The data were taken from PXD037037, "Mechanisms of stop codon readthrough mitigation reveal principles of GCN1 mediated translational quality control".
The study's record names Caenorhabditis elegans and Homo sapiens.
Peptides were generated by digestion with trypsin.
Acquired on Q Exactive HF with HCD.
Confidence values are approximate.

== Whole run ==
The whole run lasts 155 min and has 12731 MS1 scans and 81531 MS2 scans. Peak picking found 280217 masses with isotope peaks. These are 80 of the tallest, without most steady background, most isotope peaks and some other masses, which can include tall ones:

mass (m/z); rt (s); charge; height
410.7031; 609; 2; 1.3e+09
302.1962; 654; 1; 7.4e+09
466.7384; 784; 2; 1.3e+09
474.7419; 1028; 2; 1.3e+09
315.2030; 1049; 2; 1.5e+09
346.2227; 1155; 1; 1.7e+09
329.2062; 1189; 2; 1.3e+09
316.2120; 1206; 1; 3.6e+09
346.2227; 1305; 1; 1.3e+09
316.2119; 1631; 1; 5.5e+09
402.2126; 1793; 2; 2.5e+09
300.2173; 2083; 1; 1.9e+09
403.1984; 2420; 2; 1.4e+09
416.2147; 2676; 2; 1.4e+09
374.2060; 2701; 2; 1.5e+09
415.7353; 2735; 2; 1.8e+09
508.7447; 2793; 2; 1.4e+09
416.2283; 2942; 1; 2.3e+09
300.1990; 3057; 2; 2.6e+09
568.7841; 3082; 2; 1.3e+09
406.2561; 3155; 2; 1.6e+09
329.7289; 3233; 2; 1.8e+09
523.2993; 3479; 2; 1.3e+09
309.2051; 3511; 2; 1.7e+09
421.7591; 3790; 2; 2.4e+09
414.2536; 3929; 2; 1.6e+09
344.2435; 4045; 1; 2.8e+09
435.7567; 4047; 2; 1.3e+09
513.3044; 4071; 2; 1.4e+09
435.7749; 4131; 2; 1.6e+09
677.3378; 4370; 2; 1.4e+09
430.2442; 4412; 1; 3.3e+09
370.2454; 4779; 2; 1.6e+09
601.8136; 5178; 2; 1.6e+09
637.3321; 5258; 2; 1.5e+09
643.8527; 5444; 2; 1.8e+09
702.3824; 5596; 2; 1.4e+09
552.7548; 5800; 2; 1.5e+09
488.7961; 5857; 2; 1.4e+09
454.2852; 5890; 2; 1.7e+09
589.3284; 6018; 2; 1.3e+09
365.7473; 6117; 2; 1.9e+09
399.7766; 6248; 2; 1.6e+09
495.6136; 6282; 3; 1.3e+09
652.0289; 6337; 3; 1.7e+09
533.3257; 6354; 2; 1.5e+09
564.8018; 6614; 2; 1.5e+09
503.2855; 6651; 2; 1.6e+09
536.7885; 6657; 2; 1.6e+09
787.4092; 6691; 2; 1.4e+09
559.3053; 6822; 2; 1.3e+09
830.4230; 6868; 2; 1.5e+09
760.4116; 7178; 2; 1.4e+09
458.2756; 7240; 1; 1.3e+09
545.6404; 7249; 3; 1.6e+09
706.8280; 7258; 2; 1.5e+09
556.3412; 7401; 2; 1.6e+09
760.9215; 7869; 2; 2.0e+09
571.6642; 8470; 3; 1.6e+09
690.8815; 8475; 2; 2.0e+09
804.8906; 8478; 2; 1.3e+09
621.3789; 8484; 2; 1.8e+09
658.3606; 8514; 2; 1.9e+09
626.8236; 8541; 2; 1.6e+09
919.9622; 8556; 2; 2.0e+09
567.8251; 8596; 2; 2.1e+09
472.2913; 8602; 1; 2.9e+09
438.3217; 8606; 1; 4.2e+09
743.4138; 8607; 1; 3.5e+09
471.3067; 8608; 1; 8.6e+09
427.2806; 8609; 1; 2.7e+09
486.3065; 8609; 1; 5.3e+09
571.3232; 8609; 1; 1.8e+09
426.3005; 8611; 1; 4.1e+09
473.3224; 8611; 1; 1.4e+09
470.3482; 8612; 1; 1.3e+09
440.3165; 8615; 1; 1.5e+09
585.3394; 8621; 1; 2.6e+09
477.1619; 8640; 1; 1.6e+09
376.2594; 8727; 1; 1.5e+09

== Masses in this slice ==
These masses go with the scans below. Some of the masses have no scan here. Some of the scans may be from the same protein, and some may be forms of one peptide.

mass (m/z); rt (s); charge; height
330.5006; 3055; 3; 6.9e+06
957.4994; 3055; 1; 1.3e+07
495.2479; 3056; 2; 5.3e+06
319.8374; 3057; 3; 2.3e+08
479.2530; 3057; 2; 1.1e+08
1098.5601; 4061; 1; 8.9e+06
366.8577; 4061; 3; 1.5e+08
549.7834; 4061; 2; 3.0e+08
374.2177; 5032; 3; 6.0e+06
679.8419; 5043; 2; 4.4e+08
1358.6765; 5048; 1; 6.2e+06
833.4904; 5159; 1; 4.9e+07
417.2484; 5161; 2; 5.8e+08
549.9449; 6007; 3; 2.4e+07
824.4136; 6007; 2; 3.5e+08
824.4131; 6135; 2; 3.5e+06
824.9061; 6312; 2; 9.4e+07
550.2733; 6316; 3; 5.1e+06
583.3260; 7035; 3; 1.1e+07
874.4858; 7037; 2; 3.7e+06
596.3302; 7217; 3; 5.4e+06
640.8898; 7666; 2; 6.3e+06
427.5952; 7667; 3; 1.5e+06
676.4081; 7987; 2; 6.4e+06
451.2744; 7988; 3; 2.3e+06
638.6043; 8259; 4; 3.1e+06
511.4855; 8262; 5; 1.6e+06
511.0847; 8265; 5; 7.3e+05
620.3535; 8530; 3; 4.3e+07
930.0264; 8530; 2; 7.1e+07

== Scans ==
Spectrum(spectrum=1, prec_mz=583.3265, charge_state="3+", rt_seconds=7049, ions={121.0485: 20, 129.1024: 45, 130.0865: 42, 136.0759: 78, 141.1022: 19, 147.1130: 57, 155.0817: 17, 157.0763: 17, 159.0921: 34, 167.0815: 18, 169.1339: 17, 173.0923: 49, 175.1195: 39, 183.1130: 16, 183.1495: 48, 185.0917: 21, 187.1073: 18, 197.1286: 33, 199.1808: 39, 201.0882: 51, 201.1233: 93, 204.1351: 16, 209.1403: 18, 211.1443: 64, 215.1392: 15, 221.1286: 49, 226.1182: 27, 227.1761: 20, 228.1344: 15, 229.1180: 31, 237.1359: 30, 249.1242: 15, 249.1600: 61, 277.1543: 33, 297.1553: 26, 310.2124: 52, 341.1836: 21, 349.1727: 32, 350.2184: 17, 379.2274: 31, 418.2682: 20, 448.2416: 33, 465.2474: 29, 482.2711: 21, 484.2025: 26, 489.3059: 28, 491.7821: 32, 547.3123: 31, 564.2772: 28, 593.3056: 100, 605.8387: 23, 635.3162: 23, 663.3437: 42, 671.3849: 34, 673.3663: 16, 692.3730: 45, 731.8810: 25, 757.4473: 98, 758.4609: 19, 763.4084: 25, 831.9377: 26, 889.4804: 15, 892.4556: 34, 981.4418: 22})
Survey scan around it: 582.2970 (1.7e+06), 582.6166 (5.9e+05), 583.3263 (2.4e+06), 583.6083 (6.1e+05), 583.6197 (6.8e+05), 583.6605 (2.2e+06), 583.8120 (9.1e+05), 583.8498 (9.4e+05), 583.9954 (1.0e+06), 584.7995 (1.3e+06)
Call: HVIDQVAEVPLVVSDK
Chance of being right: 0.99
Also possible: nothing close
Protein: Large ribosomal subunit protein uL4 (rpl-4, O02056)
Fragment assignments: y1 = 147.1130, y3 = 349.1727, y4 = 448.2416, y5 = 547.3123, y7 = 757.4473, y7^2 = 379.2274, b2 = 237.1359, b3 = 350.2184, b4 = 465.2474, b5 = 593.3056, b5^2 = 297.1553, b6 = 692.3730, b7 = 763.4084, b8 = 892.4556, y1-H2O = 129.1024, y1-NH3 = 130.0865, a2 = 209.1403, int(VPL) = 310.2124

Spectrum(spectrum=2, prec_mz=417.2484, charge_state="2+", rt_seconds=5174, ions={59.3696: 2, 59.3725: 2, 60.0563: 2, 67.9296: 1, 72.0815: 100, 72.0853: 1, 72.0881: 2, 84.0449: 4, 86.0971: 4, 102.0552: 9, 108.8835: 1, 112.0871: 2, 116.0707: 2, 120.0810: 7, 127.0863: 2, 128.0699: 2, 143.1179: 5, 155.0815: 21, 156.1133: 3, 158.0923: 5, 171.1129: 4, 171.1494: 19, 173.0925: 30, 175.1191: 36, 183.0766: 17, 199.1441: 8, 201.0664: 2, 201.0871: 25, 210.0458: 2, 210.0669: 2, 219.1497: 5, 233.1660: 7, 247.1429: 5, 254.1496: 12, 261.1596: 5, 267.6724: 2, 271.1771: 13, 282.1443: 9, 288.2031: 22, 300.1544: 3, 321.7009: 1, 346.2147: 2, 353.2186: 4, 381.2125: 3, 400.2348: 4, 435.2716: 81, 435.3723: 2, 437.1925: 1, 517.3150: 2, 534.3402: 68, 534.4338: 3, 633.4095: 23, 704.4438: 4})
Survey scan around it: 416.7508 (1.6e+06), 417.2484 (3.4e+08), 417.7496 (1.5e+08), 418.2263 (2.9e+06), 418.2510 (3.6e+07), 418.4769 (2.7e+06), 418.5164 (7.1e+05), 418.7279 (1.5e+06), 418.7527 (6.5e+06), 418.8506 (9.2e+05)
Call: EAVVFLR
Chance of being right: 0.99
Also possible: nothing close
Protein: Large ribosomal subunit protein uL4 (rpl-4, O02056)
Fragment assignments: y1 = 175.1191, y2 = 288.2031, y3 = 435.2716, y4 = 534.3402, y4^2 = 267.6724, y5 = 633.4095, y6 = 704.4438, b2 = 201.0871, b3 = 300.1544, y1-NH3 = 158.0923, y2-NH3 = 271.1771, y4-NH3 = 517.3150, b2-H2O = 183.0766, b3-H2O = 282.1443, b4-H2O = 381.2125, a1 = 102.0552, a2 = 173.0925, int(AV-CO) = 143.1179, int(AV) = 171.1129, int(VV-CO) = 171.1494, int(VV) = 199.1441, int(VF-CO) = 219.1497, int(FL-CO) = 233.1660, int(VF) = 247.1429, int(FL) = 261.1596, int(VVF) = 346.2147, imm V = 72.0815, imm E-H2O = 84.0449, imm L/I = 86.0971, imm R-NH3 = 112.0871, imm F = 120.0810

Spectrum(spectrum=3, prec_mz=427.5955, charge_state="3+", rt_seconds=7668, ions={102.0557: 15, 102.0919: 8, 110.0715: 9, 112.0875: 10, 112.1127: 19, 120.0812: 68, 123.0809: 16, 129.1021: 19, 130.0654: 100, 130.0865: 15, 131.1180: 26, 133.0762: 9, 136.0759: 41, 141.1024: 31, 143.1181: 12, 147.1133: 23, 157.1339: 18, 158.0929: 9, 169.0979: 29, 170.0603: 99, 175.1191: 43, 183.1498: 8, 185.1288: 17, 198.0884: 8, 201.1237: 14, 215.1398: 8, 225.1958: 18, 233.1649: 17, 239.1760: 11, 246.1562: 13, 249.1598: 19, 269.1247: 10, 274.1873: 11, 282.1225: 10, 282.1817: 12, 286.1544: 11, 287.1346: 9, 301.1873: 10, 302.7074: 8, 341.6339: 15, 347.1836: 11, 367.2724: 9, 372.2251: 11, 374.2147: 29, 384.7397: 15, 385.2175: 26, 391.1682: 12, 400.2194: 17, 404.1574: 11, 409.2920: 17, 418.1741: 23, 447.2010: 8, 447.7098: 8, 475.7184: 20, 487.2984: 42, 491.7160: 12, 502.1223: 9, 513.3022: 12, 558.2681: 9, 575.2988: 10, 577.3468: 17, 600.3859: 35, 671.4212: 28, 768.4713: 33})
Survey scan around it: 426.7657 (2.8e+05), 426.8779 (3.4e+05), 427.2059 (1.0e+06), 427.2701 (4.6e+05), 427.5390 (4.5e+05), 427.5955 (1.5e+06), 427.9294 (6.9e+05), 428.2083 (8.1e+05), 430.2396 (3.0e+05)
Call: IAASGIPALLQAR
Chance of being right: 0.99
Also possible: nothing close
Protein: Large ribosomal subunit protein uL4 (rpl-4, O02056)
Fragment assignments: y1 = 175.1191, y2 = 246.1562, y3 = 374.2147, y4 = 487.2984, y5 = 600.3859, y6 = 671.4212, y7 = 768.4713, y7^2 = 384.7397, b2 = 185.1288, b5 = 400.2194, b6 = 513.3022, y1-NH3 = 158.0929, a2 = 157.1339, a5 = 372.2251, int(IPA) = 282.1817, int(AASG) = 287.1346, imm R-NH3 = 112.0875

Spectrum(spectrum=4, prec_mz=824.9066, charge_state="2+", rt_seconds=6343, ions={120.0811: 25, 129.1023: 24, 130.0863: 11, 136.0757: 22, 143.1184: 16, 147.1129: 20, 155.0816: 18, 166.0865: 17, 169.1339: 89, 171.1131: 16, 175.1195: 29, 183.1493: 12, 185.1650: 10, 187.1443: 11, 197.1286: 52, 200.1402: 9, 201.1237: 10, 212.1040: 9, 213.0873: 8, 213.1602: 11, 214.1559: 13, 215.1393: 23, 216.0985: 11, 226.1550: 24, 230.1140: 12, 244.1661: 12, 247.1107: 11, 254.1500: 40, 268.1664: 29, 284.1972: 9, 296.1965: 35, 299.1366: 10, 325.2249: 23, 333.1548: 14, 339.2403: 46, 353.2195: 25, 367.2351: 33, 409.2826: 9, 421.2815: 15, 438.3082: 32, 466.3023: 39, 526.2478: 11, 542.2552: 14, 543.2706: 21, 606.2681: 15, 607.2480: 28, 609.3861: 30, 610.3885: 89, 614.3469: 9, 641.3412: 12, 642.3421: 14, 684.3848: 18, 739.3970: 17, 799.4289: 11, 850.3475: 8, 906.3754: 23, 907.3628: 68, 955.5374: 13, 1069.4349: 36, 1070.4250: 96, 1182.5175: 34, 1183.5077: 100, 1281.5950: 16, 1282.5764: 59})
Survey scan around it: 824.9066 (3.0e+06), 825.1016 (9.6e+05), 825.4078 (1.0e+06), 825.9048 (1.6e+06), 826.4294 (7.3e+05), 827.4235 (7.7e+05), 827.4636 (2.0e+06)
Call: LGPVVIYGQ(deam)DAEC(cam)AR
Chance of being right: 0.90
Also possible: nothing close
Protein: Large ribosomal subunit protein uL4 (rpl-4, O02056)
Fragment assignments: y1 = 175.1195, y5 = 606.2681, y8 = 907.3628, y9 = 1070.4250, y10 = 1183.5077, y11 = 1282.5764, b2 = 171.1131, b3 = 268.1664, b4 = 367.2351, b5 = 466.3023, a2 = 143.1184, a4 = 339.2403, a5 = 438.3082, int(GPV) = 254.1500, int(PVV) = 296.1965, int(GPVV) = 353.2195, int(PVVI) = 409.2826, imm Y = 136.0757

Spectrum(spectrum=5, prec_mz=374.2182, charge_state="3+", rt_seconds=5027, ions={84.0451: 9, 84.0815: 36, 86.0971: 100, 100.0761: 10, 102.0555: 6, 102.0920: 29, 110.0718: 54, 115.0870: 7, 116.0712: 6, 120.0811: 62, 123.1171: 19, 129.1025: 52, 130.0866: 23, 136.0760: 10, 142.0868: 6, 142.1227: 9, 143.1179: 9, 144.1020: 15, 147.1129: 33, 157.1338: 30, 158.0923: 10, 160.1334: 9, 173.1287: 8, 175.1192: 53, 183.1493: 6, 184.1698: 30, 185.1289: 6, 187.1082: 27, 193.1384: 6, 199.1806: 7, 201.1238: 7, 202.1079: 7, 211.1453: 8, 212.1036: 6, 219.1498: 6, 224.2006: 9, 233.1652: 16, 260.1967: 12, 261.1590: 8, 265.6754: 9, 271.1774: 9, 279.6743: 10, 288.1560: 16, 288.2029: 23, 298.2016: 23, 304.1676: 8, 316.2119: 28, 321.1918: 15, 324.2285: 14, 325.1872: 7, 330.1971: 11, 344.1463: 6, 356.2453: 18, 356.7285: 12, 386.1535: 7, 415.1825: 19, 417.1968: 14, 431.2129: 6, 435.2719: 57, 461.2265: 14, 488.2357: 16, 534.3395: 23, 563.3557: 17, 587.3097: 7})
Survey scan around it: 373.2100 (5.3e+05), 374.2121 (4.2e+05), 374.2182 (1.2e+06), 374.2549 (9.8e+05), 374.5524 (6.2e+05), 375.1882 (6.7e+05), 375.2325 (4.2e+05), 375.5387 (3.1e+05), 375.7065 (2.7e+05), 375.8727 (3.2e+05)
Against scan 2, this peptide measures about 287.15 Da heavier. Shared peaks include scan 2's y1, y2, y3 and y4. Moved by the same mass: that scan's b2 to 488.2357 (b4 here), b3 to 587.3097 (b5 here).
Call: TK(cm)EAVVFLR
Chance of being right: 0.75
Also possible: nothing close
Protein: Large ribosomal subunit protein uL4 (rpl-4, O02056), if the peptide is right
Fragment assignments: y1 = 175.1192, y2 = 288.2029, y3 = 435.2719, y4 = 534.3395, b2 = 288.1560, b3 = 417.1968, b4 = 488.2357, b5 = 587.3097, y1-NH3 = 158.0923, y2-NH3 = 271.1774, imm E-H2O = 84.0451, imm L/I = 86.0971, imm E = 102.0555, imm F = 120.0811

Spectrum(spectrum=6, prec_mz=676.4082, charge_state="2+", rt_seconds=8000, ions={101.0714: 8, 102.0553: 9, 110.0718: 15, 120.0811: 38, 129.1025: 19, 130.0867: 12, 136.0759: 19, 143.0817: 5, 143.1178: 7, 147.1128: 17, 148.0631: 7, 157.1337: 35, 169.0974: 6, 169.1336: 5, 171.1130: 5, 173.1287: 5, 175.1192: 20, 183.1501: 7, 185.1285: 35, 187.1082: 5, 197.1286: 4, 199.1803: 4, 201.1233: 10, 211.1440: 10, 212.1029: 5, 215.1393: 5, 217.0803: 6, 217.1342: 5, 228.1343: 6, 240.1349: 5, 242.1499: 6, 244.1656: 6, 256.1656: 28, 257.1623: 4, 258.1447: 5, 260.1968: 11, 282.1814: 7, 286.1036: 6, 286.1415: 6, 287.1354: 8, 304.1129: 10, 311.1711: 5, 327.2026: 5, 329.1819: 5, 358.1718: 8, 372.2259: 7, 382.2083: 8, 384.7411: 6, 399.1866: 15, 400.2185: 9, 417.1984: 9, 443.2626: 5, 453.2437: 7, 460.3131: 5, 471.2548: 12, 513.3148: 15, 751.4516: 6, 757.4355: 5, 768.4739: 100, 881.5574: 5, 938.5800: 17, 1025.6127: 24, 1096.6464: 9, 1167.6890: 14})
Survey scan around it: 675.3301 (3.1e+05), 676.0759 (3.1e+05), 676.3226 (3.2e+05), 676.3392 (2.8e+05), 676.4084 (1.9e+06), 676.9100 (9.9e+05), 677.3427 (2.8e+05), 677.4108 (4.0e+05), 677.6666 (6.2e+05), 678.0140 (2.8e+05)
Against scan 3, the neutral mass is about 71.04 Da heavier. The peaks in common include that scan's y1, y7 and y7^2. Shifted by that mass: scan 3's b2 to 256.1656 (b3 here), b5 to 471.2548 (b6 here).
Call: AIAASGIPALLQAR
Chance of being right: 0.99
Also possible: nothing close
Protein: Large ribosomal subunit protein uL4 (rpl-4, O02056)
Fragment assignments: y1 = 175.1192, y7 = 768.4739, y7^2 = 384.7411, y8 = 881.5574, y9 = 938.5800, y10 = 1025.6127, y10^2 = 513.3148, y11 = 1096.6464, y12 = 1167.6890, b2 = 185.1285, b3 = 256.1656, b4 = 327.2026, b6 = 471.2548, y7-NH3 = 751.4516, b6-H2O = 453.2437, a2 = 157.1337, a6 = 443.2626, int(AA) = 143.0817, int(GI-CO) = 143.1178, int(PA) = 169.0974, int(GI) = 171.1130, int(IP-CO) = 183.1501, int(IP) = 211.1440, int(SGI-H2O) = 240.1349, int(LQ) = 242.1499, int(SGI) = 258.1447, int(IPA) = 282.1814, int(AASG) = 287.1354, int(ASGI) = 329.1819, imm Q = 101.0714

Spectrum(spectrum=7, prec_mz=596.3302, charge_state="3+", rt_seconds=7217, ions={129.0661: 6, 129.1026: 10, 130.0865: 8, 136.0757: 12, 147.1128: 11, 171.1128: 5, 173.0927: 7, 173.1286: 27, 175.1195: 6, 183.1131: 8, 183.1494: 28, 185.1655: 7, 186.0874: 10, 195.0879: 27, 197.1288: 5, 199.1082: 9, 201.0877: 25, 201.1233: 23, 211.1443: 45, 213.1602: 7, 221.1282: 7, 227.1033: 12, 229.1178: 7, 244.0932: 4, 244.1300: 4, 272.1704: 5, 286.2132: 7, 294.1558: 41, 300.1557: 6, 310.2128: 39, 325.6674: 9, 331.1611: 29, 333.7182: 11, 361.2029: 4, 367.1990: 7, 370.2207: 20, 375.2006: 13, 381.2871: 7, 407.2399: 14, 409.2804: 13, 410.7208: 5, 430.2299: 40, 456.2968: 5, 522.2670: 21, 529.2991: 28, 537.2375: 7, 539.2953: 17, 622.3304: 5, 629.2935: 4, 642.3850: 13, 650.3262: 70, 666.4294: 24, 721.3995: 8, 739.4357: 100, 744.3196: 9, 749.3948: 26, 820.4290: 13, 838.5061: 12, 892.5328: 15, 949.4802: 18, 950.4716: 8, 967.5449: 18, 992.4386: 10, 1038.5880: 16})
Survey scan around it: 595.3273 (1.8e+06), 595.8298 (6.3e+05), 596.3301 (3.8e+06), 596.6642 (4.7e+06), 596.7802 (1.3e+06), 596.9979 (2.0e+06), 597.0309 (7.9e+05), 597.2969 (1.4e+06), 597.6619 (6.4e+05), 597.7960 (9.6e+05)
Call: GHVIDQVAEVPLVVSD(-h2o)K
Chance of being right: 0.80
Also possible: GHVIDQVAEVPLVVS(-h2o)DK (confidence 0.05)
Protein: Large ribosomal subunit protein uL4 (rpl-4, O02056)
Fragment assignments for the leading candidate: y1 = 147.1128, y2 = 244.1300, y3 = 331.1611, y4 = 430.2299, y5 = 529.2991, y6 = 642.3850, y7 = 739.4357, y7^2 = 370.2207, y8 = 838.5061, y9 = 967.5449, y10 = 1038.5880, b2 = 195.0879, b3 = 294.1558, b4 = 407.2399, b5 = 522.2670, b6 = 650.3262, b6^2 = 325.6674, b7 = 749.3948, b7^2 = 375.2006, b8 = 820.4290, b8^2 = 410.7208, b9 = 949.4802, y1-H2O = 129.1026, y1-NH3 = 130.0865, y2-NH3 = 227.1033, a6 = 622.3304, a7 = 721.3995, int(VA) = 171.1128, int(AE-CO) = 173.0927, int(PL-CO) = 183.1494, int(VI-CO) = 185.1655, int(VP) = 197.1288, int(AE) = 201.0877, int(ID-CO) = 201.1233, int(PL) = 211.1443, int(VI) = 213.1602, int(ID) = 229.1178, int(DQ) = 244.0932, int(VAE) = 300.1557, int(VPL) = 310.2128, int(VPLV) = 409.2804

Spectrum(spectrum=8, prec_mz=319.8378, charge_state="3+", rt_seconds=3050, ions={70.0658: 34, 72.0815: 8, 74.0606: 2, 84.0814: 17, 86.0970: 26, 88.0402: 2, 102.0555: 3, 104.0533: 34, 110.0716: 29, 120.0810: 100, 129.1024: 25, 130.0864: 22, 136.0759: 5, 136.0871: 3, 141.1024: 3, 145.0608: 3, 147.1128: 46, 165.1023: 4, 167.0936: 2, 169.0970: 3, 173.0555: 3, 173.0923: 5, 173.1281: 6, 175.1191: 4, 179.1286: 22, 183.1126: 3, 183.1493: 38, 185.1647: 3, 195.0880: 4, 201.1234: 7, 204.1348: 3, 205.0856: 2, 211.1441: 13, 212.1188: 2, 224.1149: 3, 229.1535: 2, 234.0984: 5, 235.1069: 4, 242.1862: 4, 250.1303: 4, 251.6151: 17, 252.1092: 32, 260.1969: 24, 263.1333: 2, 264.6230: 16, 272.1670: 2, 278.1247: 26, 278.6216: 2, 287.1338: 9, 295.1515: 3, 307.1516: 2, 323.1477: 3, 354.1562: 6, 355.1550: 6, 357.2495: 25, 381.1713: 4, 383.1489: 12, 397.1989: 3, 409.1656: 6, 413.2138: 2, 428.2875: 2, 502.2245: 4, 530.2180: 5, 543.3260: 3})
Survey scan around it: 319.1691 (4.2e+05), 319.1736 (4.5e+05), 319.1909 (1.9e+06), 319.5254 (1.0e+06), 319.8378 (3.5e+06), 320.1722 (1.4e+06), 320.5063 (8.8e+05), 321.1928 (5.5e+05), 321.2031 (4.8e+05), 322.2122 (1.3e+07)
Call: GGHMFAPLK
Chance of being right: 0.99
Also possible: nothing close
Protein: Large ribosomal subunit protein uL4 (rpl-4, O02056)
Fragment assignments: y1 = 147.1128, y1^2 = 74.0606, y2 = 260.1969, y3 = 357.2495, y3^2 = 179.1286, y4 = 428.2875, b3 = 252.1092, b4 = 383.1489, b5 = 530.2180, y1-H2O = 129.1024, y1-NH3 = 130.0864, y2-H2O = 242.1862, b3-H2O = 234.0984, b8-H2O^2 = 397.1989, a3 = 224.1149, a4 = 355.1550, a5 = 502.2245, int(AP-CO) = 141.1024, int(GH-CO) = 167.0936, int(AP) = 169.0970, int(PL-CO) = 183.1493, int(GH) = 195.0880, int(PL) = 211.1441, imm P = 70.0658, imm K-NH3 = 84.0814, imm L/I = 86.0970, imm M = 104.0533, imm H = 110.0716, imm F = 120.0810

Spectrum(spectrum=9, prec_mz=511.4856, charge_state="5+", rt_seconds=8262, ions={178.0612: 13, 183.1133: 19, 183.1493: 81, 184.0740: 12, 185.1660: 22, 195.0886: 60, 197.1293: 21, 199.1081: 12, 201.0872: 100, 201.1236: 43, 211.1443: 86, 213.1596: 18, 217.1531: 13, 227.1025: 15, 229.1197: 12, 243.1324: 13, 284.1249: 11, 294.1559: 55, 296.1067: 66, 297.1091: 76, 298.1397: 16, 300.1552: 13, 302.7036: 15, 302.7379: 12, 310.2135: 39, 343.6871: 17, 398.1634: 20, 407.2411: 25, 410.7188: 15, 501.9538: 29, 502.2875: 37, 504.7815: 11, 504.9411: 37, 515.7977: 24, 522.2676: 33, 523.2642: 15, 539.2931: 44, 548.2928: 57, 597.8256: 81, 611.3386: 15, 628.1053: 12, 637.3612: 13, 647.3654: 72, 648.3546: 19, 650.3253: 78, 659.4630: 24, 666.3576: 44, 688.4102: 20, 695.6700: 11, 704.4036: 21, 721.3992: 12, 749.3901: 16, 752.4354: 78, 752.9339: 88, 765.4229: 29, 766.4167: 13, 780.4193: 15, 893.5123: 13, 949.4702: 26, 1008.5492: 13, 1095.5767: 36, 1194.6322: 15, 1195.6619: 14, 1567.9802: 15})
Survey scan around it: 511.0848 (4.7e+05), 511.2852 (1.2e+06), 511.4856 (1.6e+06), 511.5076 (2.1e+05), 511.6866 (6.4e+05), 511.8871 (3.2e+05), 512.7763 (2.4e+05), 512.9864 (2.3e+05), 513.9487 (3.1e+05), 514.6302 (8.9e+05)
Call: GHVIDQVAEVPLVVSDKVESFRK at M+2
Chance of being right: 0.99
Also possible: nothing close
Protein: Large ribosomal subunit protein uL4 (rpl-4, O02056)
Fragment assignments: y5 = 666.3576, y6 = 765.4229, y7 = 893.5123, y8 = 1008.5492, y8^2 = 504.7815, y9 = 1095.5767, y9^2 = 548.2928, y10 = 1194.6322, y10^2 = 597.8256, y11^2 = 647.3654, y13^2 = 752.4354, y13^3 = 501.9538, b2 = 195.0886, b3 = 294.1559, b4 = 407.2411, b5 = 522.2676, b6 = 650.3253, b7 = 749.3901, b8^2 = 410.7188, b9 = 949.4702, y5-H2O = 648.3546, y9-H2O^2 = 539.2931, a7 = 721.3992, int(PL-CO) = 183.1493, int(VI-CO) = 185.1660, int(VP) = 197.1293, int(AE) = 201.0872, int(ID-CO) = 201.1236, int(PL) = 211.1443, int(VI) = 213.1596, int(ID) = 229.1197, int(VAE) = 300.1552, int(VPL) = 310.2135, int(PLVVSD) = 611.3386, y13^3 iso1 = 502.2875, y13^2 iso1 = 752.9339

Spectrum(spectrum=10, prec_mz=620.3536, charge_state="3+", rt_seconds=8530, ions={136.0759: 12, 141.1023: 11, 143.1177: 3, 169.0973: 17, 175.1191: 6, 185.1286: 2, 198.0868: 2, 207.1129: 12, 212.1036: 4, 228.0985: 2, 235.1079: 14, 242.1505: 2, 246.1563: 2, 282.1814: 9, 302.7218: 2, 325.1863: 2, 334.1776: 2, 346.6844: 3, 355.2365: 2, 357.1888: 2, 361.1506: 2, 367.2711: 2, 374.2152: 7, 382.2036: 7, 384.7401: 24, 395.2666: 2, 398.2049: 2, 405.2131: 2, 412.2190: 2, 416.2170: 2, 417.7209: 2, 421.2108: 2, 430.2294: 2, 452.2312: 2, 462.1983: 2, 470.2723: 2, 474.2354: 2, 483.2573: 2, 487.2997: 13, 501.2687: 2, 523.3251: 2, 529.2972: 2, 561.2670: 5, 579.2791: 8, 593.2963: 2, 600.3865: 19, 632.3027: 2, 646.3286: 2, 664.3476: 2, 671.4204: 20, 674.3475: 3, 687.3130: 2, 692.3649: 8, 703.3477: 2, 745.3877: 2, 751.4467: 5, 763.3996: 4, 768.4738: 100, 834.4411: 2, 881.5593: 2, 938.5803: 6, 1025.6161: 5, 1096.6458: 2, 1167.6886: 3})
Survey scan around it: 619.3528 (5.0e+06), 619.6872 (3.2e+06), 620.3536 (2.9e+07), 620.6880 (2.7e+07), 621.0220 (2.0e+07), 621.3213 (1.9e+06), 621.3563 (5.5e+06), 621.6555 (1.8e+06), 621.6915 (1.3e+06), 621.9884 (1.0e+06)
Compared with scan 6, this peptide measures about 507.24 Da heavier. The peaks in common include scan 6's y1, y7, y7^2, y8, y9, y10, y11 and y12. Shifted by that mass: that scan's b2 to 692.3649 (b7 here), b3 to 763.3996 (b8 here), b4 to 834.4411 (b9 here).
Call: YAVSSAIAASGIPALLQAR
Chance of being right: 0.99
Also possible: nothing close
Protein: Large ribosomal subunit protein uL4 (rpl-4, O02056)
Fragment assignments: y1 = 175.1191, y2 = 246.1563, y3 = 374.2152, y4 = 487.2997, y5 = 600.3865, y6 = 671.4204, y7 = 768.4738, y7^2 = 384.7401, y8 = 881.5593, y9 = 938.5803, y10 = 1025.6161, y11 = 1096.6458, y12 = 1167.6886, b2 = 235.1079, b3 = 334.1776, b4 = 421.2108, b6 = 579.2791, b7 = 692.3649, b8 = 763.3996, b9 = 834.4411, y3-NH3 = 357.1888, y4-NH3 = 470.2723, y7-NH3 = 751.4467, b6-H2O = 561.2670, b7-H2O = 674.3475, b8-H2O = 745.3877, a2 = 207.1129, int(PA-CO) = 141.1023, int(PA) = 169.0973, int(AI) = 185.1286, int(LQ) = 242.1505, int(IPA) = 282.1814, int(LLQ) = 355.2365, int(IPAL) = 395.2666, int(PALLQ) = 523.3251, imm Y = 136.0759

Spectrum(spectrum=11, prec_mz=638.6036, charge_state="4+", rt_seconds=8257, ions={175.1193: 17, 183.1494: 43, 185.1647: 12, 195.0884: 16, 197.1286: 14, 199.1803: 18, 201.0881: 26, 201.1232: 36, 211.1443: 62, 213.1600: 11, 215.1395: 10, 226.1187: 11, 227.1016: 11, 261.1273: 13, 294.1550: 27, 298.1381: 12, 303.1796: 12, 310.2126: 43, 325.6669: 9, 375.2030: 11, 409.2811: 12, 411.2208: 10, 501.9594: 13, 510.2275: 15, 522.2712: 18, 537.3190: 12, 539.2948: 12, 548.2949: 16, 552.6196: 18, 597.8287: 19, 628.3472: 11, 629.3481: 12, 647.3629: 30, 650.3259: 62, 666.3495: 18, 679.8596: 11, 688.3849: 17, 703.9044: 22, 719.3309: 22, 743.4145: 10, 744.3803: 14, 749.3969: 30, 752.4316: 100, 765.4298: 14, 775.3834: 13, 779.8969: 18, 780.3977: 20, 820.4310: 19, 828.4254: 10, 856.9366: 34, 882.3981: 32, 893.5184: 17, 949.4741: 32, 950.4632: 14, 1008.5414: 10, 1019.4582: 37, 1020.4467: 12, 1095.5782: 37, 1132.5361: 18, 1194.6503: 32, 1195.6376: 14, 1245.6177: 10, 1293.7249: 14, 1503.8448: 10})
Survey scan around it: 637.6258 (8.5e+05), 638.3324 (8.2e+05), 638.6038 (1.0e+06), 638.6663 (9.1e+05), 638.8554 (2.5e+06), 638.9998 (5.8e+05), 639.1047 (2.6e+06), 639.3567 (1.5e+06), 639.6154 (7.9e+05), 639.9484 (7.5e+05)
Call: GHVIDQVAEVPLVVSDKVESFRK
Chance of being right: 0.99
Also possible: nothing close
Protein: Large ribosomal subunit protein uL4 (rpl-4, O02056)
Fragment assignments: y4 = 537.3190, y5 = 666.3495, y6 = 765.4298, y7 = 893.5184, y8 = 1008.5414, y9 = 1095.5782, y9^2 = 548.2949, y10 = 1194.6503, y10^2 = 597.8287, y11 = 1293.7249, y11^2 = 647.3629, y12^2 = 703.9044, y13 = 1503.8448, y13^2 = 752.4316, y13^3 = 501.9594, b2 = 195.0884, b3 = 294.1550, b5 = 522.2712, b6 = 650.3259, b6^2 = 325.6669, b7 = 749.3969, b7^2 = 375.2030, b8 = 820.4310, b9 = 949.4741, b18^3 = 629.3481, y9-H2O^2 = 539.2948, y13-H2O^2 = 743.4145, int(PL-CO) = 183.1494, int(VI-CO) = 185.1647, int(VP) = 197.1286, int(AE) = 201.0881, int(PL) = 211.1443, int(VI) = 213.1600, int(VPL) = 310.2126, int(VPLV) = 409.2811

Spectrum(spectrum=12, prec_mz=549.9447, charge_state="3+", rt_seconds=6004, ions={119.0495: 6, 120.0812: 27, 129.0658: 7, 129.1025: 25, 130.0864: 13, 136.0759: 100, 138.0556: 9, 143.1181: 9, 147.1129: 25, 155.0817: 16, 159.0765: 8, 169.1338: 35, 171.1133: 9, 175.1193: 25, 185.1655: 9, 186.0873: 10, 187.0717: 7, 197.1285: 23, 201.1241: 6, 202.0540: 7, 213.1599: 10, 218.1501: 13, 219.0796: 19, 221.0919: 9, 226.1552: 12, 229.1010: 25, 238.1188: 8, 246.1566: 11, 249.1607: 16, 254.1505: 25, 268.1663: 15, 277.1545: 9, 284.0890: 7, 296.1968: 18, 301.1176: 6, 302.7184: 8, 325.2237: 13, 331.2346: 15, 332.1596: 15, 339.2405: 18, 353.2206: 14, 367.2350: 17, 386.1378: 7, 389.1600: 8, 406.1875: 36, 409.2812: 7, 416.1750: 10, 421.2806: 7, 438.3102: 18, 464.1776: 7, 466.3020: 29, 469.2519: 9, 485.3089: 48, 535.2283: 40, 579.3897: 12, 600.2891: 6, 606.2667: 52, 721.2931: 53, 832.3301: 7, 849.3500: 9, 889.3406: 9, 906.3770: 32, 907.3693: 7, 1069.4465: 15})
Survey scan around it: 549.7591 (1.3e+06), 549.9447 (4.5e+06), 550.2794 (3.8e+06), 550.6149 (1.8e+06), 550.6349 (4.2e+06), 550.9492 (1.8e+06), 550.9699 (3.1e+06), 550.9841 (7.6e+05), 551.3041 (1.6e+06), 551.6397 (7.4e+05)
Compared with scan 4, this peptide measures about 0.99 Da lighter. The peaks in common include that scan's b2, b3, b4, b5, y1 and y5. Moved by the same mass: scan 4's y8 to 906.3770, y9 to 1069.4465.
Call: LGPVVIYGQDAEC(cam)AR
Chance of being right: 0.99
Also possible: nothing close
Protein: Large ribosomal subunit protein uL4 (rpl-4, O02056)
Fragment assignments: y1 = 175.1193, y2 = 246.1566, y3 = 406.1875, y4 = 535.2283, y5 = 606.2667, y6 = 721.2931, y7 = 849.3500, y8 = 906.3770, y9 = 1069.4465, b2 = 171.1133, b3 = 268.1663, b4 = 367.2350, b5 = 466.3020, b6 = 579.3897, y3-NH3 = 389.1600, y7-NH3 = 832.3301, y7-H2O^2 = 416.1750, y8-NH3 = 889.3406, a2 = 143.1181, a4 = 339.2405, a5 = 438.3102, int(GP) = 155.0817, int(DA-CO) = 159.0765, int(PV-CO) = 169.1338, int(VI-CO) = 185.1655, int(GQ) = 186.0873, int(DA) = 187.0717, int(PV) = 197.1285, int(VI) = 213.1599, int(YG) = 221.0919, int(IY-CO) = 249.1607, int(GPV) = 254.1505, int(IY) = 277.1545, int(PVV) = 296.1968, int(GQD) = 301.1176, int(GPVV) = 353.2206, int(PVVI) = 409.2812, int(YGQD) = 464.1776, imm Y = 136.0759

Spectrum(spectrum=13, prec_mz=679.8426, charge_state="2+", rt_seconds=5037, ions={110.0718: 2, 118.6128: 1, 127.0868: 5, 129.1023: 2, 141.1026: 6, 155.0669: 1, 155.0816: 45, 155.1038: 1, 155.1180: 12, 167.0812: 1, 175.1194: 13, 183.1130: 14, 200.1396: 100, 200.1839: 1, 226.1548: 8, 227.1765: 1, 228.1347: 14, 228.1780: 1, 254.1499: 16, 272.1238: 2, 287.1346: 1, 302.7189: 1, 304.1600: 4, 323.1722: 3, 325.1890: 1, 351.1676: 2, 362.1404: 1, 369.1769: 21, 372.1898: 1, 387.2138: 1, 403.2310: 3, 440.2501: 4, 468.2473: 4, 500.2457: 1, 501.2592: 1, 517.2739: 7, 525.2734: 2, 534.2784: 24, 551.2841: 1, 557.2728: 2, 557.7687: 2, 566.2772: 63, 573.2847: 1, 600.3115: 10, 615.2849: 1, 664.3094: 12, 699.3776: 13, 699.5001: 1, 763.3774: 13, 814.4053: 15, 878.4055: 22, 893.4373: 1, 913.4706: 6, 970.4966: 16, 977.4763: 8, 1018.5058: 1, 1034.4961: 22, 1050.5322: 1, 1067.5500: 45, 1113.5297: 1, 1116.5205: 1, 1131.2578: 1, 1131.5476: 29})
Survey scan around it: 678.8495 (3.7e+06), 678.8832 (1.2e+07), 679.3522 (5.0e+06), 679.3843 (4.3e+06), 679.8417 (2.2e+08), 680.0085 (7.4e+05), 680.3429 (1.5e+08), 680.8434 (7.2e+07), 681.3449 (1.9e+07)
Call: NIPGVDVM(ox)NVER
Chance of being right: 0.99
Also possible: nothing close
Protein: Large ribosomal subunit protein uL4 (rpl-4, O02056)
Fragment assignments: y1 = 175.1194, y2 = 304.1600, y3 = 403.2310, y4 = 517.2739, y5 = 664.3094, y6 = 763.3774, y7 = 878.4055, y8 = 977.4763, y9 = 1034.4961, y10 = 1131.5476, y10^2 = 566.2772, b2 = 228.1347, b3 = 325.1890, y2-NH3 = 287.1346, y4-NH3 = 500.2457, y5-CH4SO = 600.3115, y6-CH4SO = 699.3776, y7-CH4SO = 814.4053, y8-CH4SO = 913.4706, y9-CH4SO = 970.4966, y10-CH4SO = 1067.5500, y10-H2O = 1113.5297, y10-CH4SO^2 = 534.2784, y10-H2O^2 = 557.2728, y10-NH3^2 = 557.7687, a2 = 200.1396, int(PG-CO) = 127.0868, int(PG) = 155.0816, int(PGV) = 254.1499, int(GVD) = 272.1238, int(DVM(ox)) = 362.1404, int(PGVD) = 369.1769, int(PGVDV) = 468.2473, int(PGVDVM(ox)) = 615.2849

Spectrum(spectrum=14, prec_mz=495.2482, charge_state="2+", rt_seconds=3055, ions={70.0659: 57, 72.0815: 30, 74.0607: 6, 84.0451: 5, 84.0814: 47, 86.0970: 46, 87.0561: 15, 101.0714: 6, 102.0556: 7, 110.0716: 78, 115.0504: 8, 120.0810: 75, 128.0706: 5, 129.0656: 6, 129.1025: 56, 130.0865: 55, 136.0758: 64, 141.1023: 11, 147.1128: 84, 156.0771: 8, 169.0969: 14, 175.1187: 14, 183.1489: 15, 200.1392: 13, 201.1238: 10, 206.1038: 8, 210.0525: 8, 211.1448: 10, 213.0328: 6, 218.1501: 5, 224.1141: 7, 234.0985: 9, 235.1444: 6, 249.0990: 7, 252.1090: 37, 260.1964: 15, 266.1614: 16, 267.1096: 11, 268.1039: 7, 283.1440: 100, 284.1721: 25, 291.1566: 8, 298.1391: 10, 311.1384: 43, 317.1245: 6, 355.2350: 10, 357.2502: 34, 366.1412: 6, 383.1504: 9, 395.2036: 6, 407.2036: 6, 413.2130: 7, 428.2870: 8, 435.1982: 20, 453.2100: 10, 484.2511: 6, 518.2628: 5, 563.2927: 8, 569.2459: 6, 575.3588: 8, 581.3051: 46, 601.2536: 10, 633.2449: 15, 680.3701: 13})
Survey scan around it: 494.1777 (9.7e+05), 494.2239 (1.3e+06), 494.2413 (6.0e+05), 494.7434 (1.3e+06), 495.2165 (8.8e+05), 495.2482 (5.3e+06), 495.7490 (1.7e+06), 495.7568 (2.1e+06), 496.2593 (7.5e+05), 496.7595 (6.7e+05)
Relative to scan 8, the neutral mass is about 31.99 Da heavier. The peaks in common include scan 8's b3, y1, y2, y3 and y4.
Call: GGHM(diox)FAPLK
Chance of being right: 0.90
Also possible: nothing close
Protein: Large ribosomal subunit protein uL4 (rpl-4, O02056)
Fragment assignments: y1 = 147.1128, y2 = 260.1964, y3 = 357.2502, y4 = 428.2870, y5 = 575.3588, b2 = 115.0504, b3 = 252.1090, b6 = 633.2449, b6^2 = 317.1245, y1-H2O = 129.1025, y1-NH3 = 130.0865, b3-H2O = 234.0985, a2 = 87.0561, a3 = 224.1141, int(AP-CO) = 141.1023, int(AP) = 169.0969, int(PL-CO) = 183.1489, int(PL) = 211.1448, imm P = 70.0659, imm K-NH3 = 84.0814, imm L/I = 86.0970, imm H = 110.0716, imm F = 120.0810

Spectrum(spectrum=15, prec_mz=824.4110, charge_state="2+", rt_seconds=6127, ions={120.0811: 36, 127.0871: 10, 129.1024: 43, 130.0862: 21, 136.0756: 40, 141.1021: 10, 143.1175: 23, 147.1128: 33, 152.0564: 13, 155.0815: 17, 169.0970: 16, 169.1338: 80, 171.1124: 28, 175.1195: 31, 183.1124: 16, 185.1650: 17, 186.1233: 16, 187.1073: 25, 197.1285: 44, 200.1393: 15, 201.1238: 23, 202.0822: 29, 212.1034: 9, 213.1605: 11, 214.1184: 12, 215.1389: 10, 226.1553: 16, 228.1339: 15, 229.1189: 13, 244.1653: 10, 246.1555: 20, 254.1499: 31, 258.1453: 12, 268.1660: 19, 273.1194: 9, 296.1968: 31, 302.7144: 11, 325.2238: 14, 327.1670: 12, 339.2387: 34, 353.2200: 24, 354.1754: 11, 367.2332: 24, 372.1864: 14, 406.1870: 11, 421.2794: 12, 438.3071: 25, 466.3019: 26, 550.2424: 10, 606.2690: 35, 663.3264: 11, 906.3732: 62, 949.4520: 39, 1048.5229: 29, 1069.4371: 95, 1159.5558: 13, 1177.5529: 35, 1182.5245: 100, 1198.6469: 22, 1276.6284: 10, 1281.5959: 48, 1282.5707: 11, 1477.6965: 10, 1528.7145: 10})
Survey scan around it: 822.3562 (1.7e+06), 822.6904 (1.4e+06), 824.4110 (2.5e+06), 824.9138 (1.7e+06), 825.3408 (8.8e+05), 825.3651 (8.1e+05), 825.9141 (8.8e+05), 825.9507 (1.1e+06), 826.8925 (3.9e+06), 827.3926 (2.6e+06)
Same neutral mass as scan 12, in a different charge state, but 2 min later. Recurring here: that scan's b4, b5, y1, y2, y3, y5, y8 and y9.
Call: LGPVVIYGQDAEC(cam)AR
Chance of being right: 0.99
Also possible: nothing close
Protein: Large ribosomal subunit protein uL4 (rpl-4, O02056)
Fragment assignments: y1 = 175.1195, y2 = 246.1555, y3 = 406.1870, y5 = 606.2690, y8 = 906.3732, y9 = 1069.4371, y10 = 1182.5245, y11 = 1281.5959, y13 = 1477.6965, b2 = 171.1124, b3 = 268.1660, b4 = 367.2332, b5 = 466.3019, a2 = 143.1175, a4 = 339.2387, a5 = 438.3071, int(GPV) = 254.1499, int(PVV) = 296.1968, int(GPVV) = 353.2200, imm Y = 136.0756

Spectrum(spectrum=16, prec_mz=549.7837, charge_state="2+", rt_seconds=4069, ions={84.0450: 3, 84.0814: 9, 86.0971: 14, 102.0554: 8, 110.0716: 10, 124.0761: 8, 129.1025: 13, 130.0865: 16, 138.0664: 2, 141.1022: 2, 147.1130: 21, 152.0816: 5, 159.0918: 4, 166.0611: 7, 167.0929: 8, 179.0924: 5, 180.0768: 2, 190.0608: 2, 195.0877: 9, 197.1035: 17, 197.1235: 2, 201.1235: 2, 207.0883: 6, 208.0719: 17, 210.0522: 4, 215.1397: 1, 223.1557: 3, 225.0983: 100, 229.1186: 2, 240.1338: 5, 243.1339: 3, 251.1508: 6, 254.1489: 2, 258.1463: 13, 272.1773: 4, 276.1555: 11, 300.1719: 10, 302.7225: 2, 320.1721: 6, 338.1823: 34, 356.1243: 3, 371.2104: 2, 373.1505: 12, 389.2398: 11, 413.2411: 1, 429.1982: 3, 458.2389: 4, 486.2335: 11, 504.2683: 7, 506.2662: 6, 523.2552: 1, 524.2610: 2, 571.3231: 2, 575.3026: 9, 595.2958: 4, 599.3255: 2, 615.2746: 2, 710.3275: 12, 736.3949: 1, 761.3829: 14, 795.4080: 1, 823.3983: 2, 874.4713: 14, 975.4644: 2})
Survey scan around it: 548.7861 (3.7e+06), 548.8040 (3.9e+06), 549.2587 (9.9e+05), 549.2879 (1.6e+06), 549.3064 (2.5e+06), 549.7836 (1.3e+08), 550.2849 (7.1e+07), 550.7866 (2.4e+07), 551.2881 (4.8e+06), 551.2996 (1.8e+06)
Call: SHLWADIEK
Chance of being right: 0.99
Also possible: nothing close
Protein: Large ribosomal subunit protein uL4 (rpl-4, O02056)
Fragment assignments: y1 = 147.1130, y2 = 276.1555, y3 = 389.2398, y4 = 504.2683, y5 = 575.3026, y6 = 761.3829, y7 = 874.4713, y8^2 = 506.2662, b2 = 225.0983, b3 = 338.1823, b4 = 524.2610, b5 = 595.2958, b6 = 710.3275, y1-H2O = 129.1025, y1-NH3 = 130.0865, y2-H2O = 258.1463, b2-H2O = 207.0883, b3-H2O = 320.1721, a2 = 197.1035, int(DI-CO) = 201.1235, int(IE-CO) = 215.1397, int(HL-CO) = 223.1557, int(DI) = 229.1186, int(IE) = 243.1339, int(HL) = 251.1508, int(LW-CO) = 272.1773, int(LW) = 300.1719, int(LWA) = 371.2104, int(WAD) = 373.1505, int(ADIE) = 429.1982, int(LWAD) = 486.2335, imm E-H2O = 84.0450, imm K-NH3 = 84.0814, imm L/I = 86.0971, imm E = 102.0554, imm H = 110.0716, imm W = 159.0918

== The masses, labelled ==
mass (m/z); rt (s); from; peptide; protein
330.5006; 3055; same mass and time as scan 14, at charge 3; GGHM(diox)FAPLK; rpl-4
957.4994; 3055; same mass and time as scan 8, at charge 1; GGHMFAPLK; rpl-4
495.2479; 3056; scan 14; GGHM(diox)FAPLK; rpl-4
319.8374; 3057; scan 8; GGHMFAPLK; rpl-4
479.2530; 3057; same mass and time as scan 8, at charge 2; GGHMFAPLK; rpl-4
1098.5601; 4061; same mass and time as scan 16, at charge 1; SHLWADIEK; rpl-4
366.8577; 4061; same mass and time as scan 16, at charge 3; SHLWADIEK; rpl-4
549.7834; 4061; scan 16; SHLWADIEK; rpl-4
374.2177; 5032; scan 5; TK(cm)EAVVFLR (uncertain); rpl-4, if the peptide is right
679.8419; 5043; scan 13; NIPGVDVM(ox)NVER; rpl-4
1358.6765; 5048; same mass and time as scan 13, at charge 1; NIPGVDVM(ox)NVER; rpl-4
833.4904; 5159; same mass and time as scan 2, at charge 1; EAVVFLR; rpl-4
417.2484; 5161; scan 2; EAVVFLR; rpl-4
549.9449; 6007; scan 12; LGPVVIYGQDAEC(cam)AR; rpl-4
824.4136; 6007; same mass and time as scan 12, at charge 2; LGPVVIYGQDAEC(cam)AR; rpl-4
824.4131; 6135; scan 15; LGPVVIYGQDAEC(cam)AR; rpl-4
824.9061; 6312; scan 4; LGPVVIYGQ(deam)DAEC(cam)AR; rpl-4
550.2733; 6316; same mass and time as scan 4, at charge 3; LGPVVIYGQ(deam)DAEC(cam)AR; rpl-4
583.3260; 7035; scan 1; HVIDQVAEVPLVVSDK; rpl-4
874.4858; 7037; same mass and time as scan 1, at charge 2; HVIDQVAEVPLVVSDK; rpl-4
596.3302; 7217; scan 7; GHVIDQVAEVPLVVSD(-h2o)K (site uncertain); rpl-4
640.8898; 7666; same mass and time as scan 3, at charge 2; IAASGIPALLQAR; rpl-4
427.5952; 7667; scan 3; IAASGIPALLQAR; rpl-4
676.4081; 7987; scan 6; AIAASGIPALLQAR; rpl-4
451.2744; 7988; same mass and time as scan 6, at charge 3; AIAASGIPALLQAR; rpl-4
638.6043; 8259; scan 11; GHVIDQVAEVPLVVSDKVESFRK; rpl-4
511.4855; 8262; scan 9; GHVIDQVAEVPLVVSDKVESFRK at M+2; rpl-4
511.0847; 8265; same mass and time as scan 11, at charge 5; GHVIDQVAEVPLVVSDKVESFRK; rpl-4
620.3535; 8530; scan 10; YAVSSAIAASGIPALLQAR; rpl-4
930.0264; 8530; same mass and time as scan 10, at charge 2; YAVSSAIAASGIPALLQAR; rpl-4

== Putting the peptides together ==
- Scans 1, 2, 3, 4, 6, 7, 8, 9, 10, 11, 12, 13, 14, 15 and 16: 11 peptides of Large ribosomal subunit protein uL4 (rpl-4, O02056). These scans cover residues 97-105, 121-162, 165-171, 173-181, 204-218 and 222-233 of its 345 residues. Scan 5 may belong here too.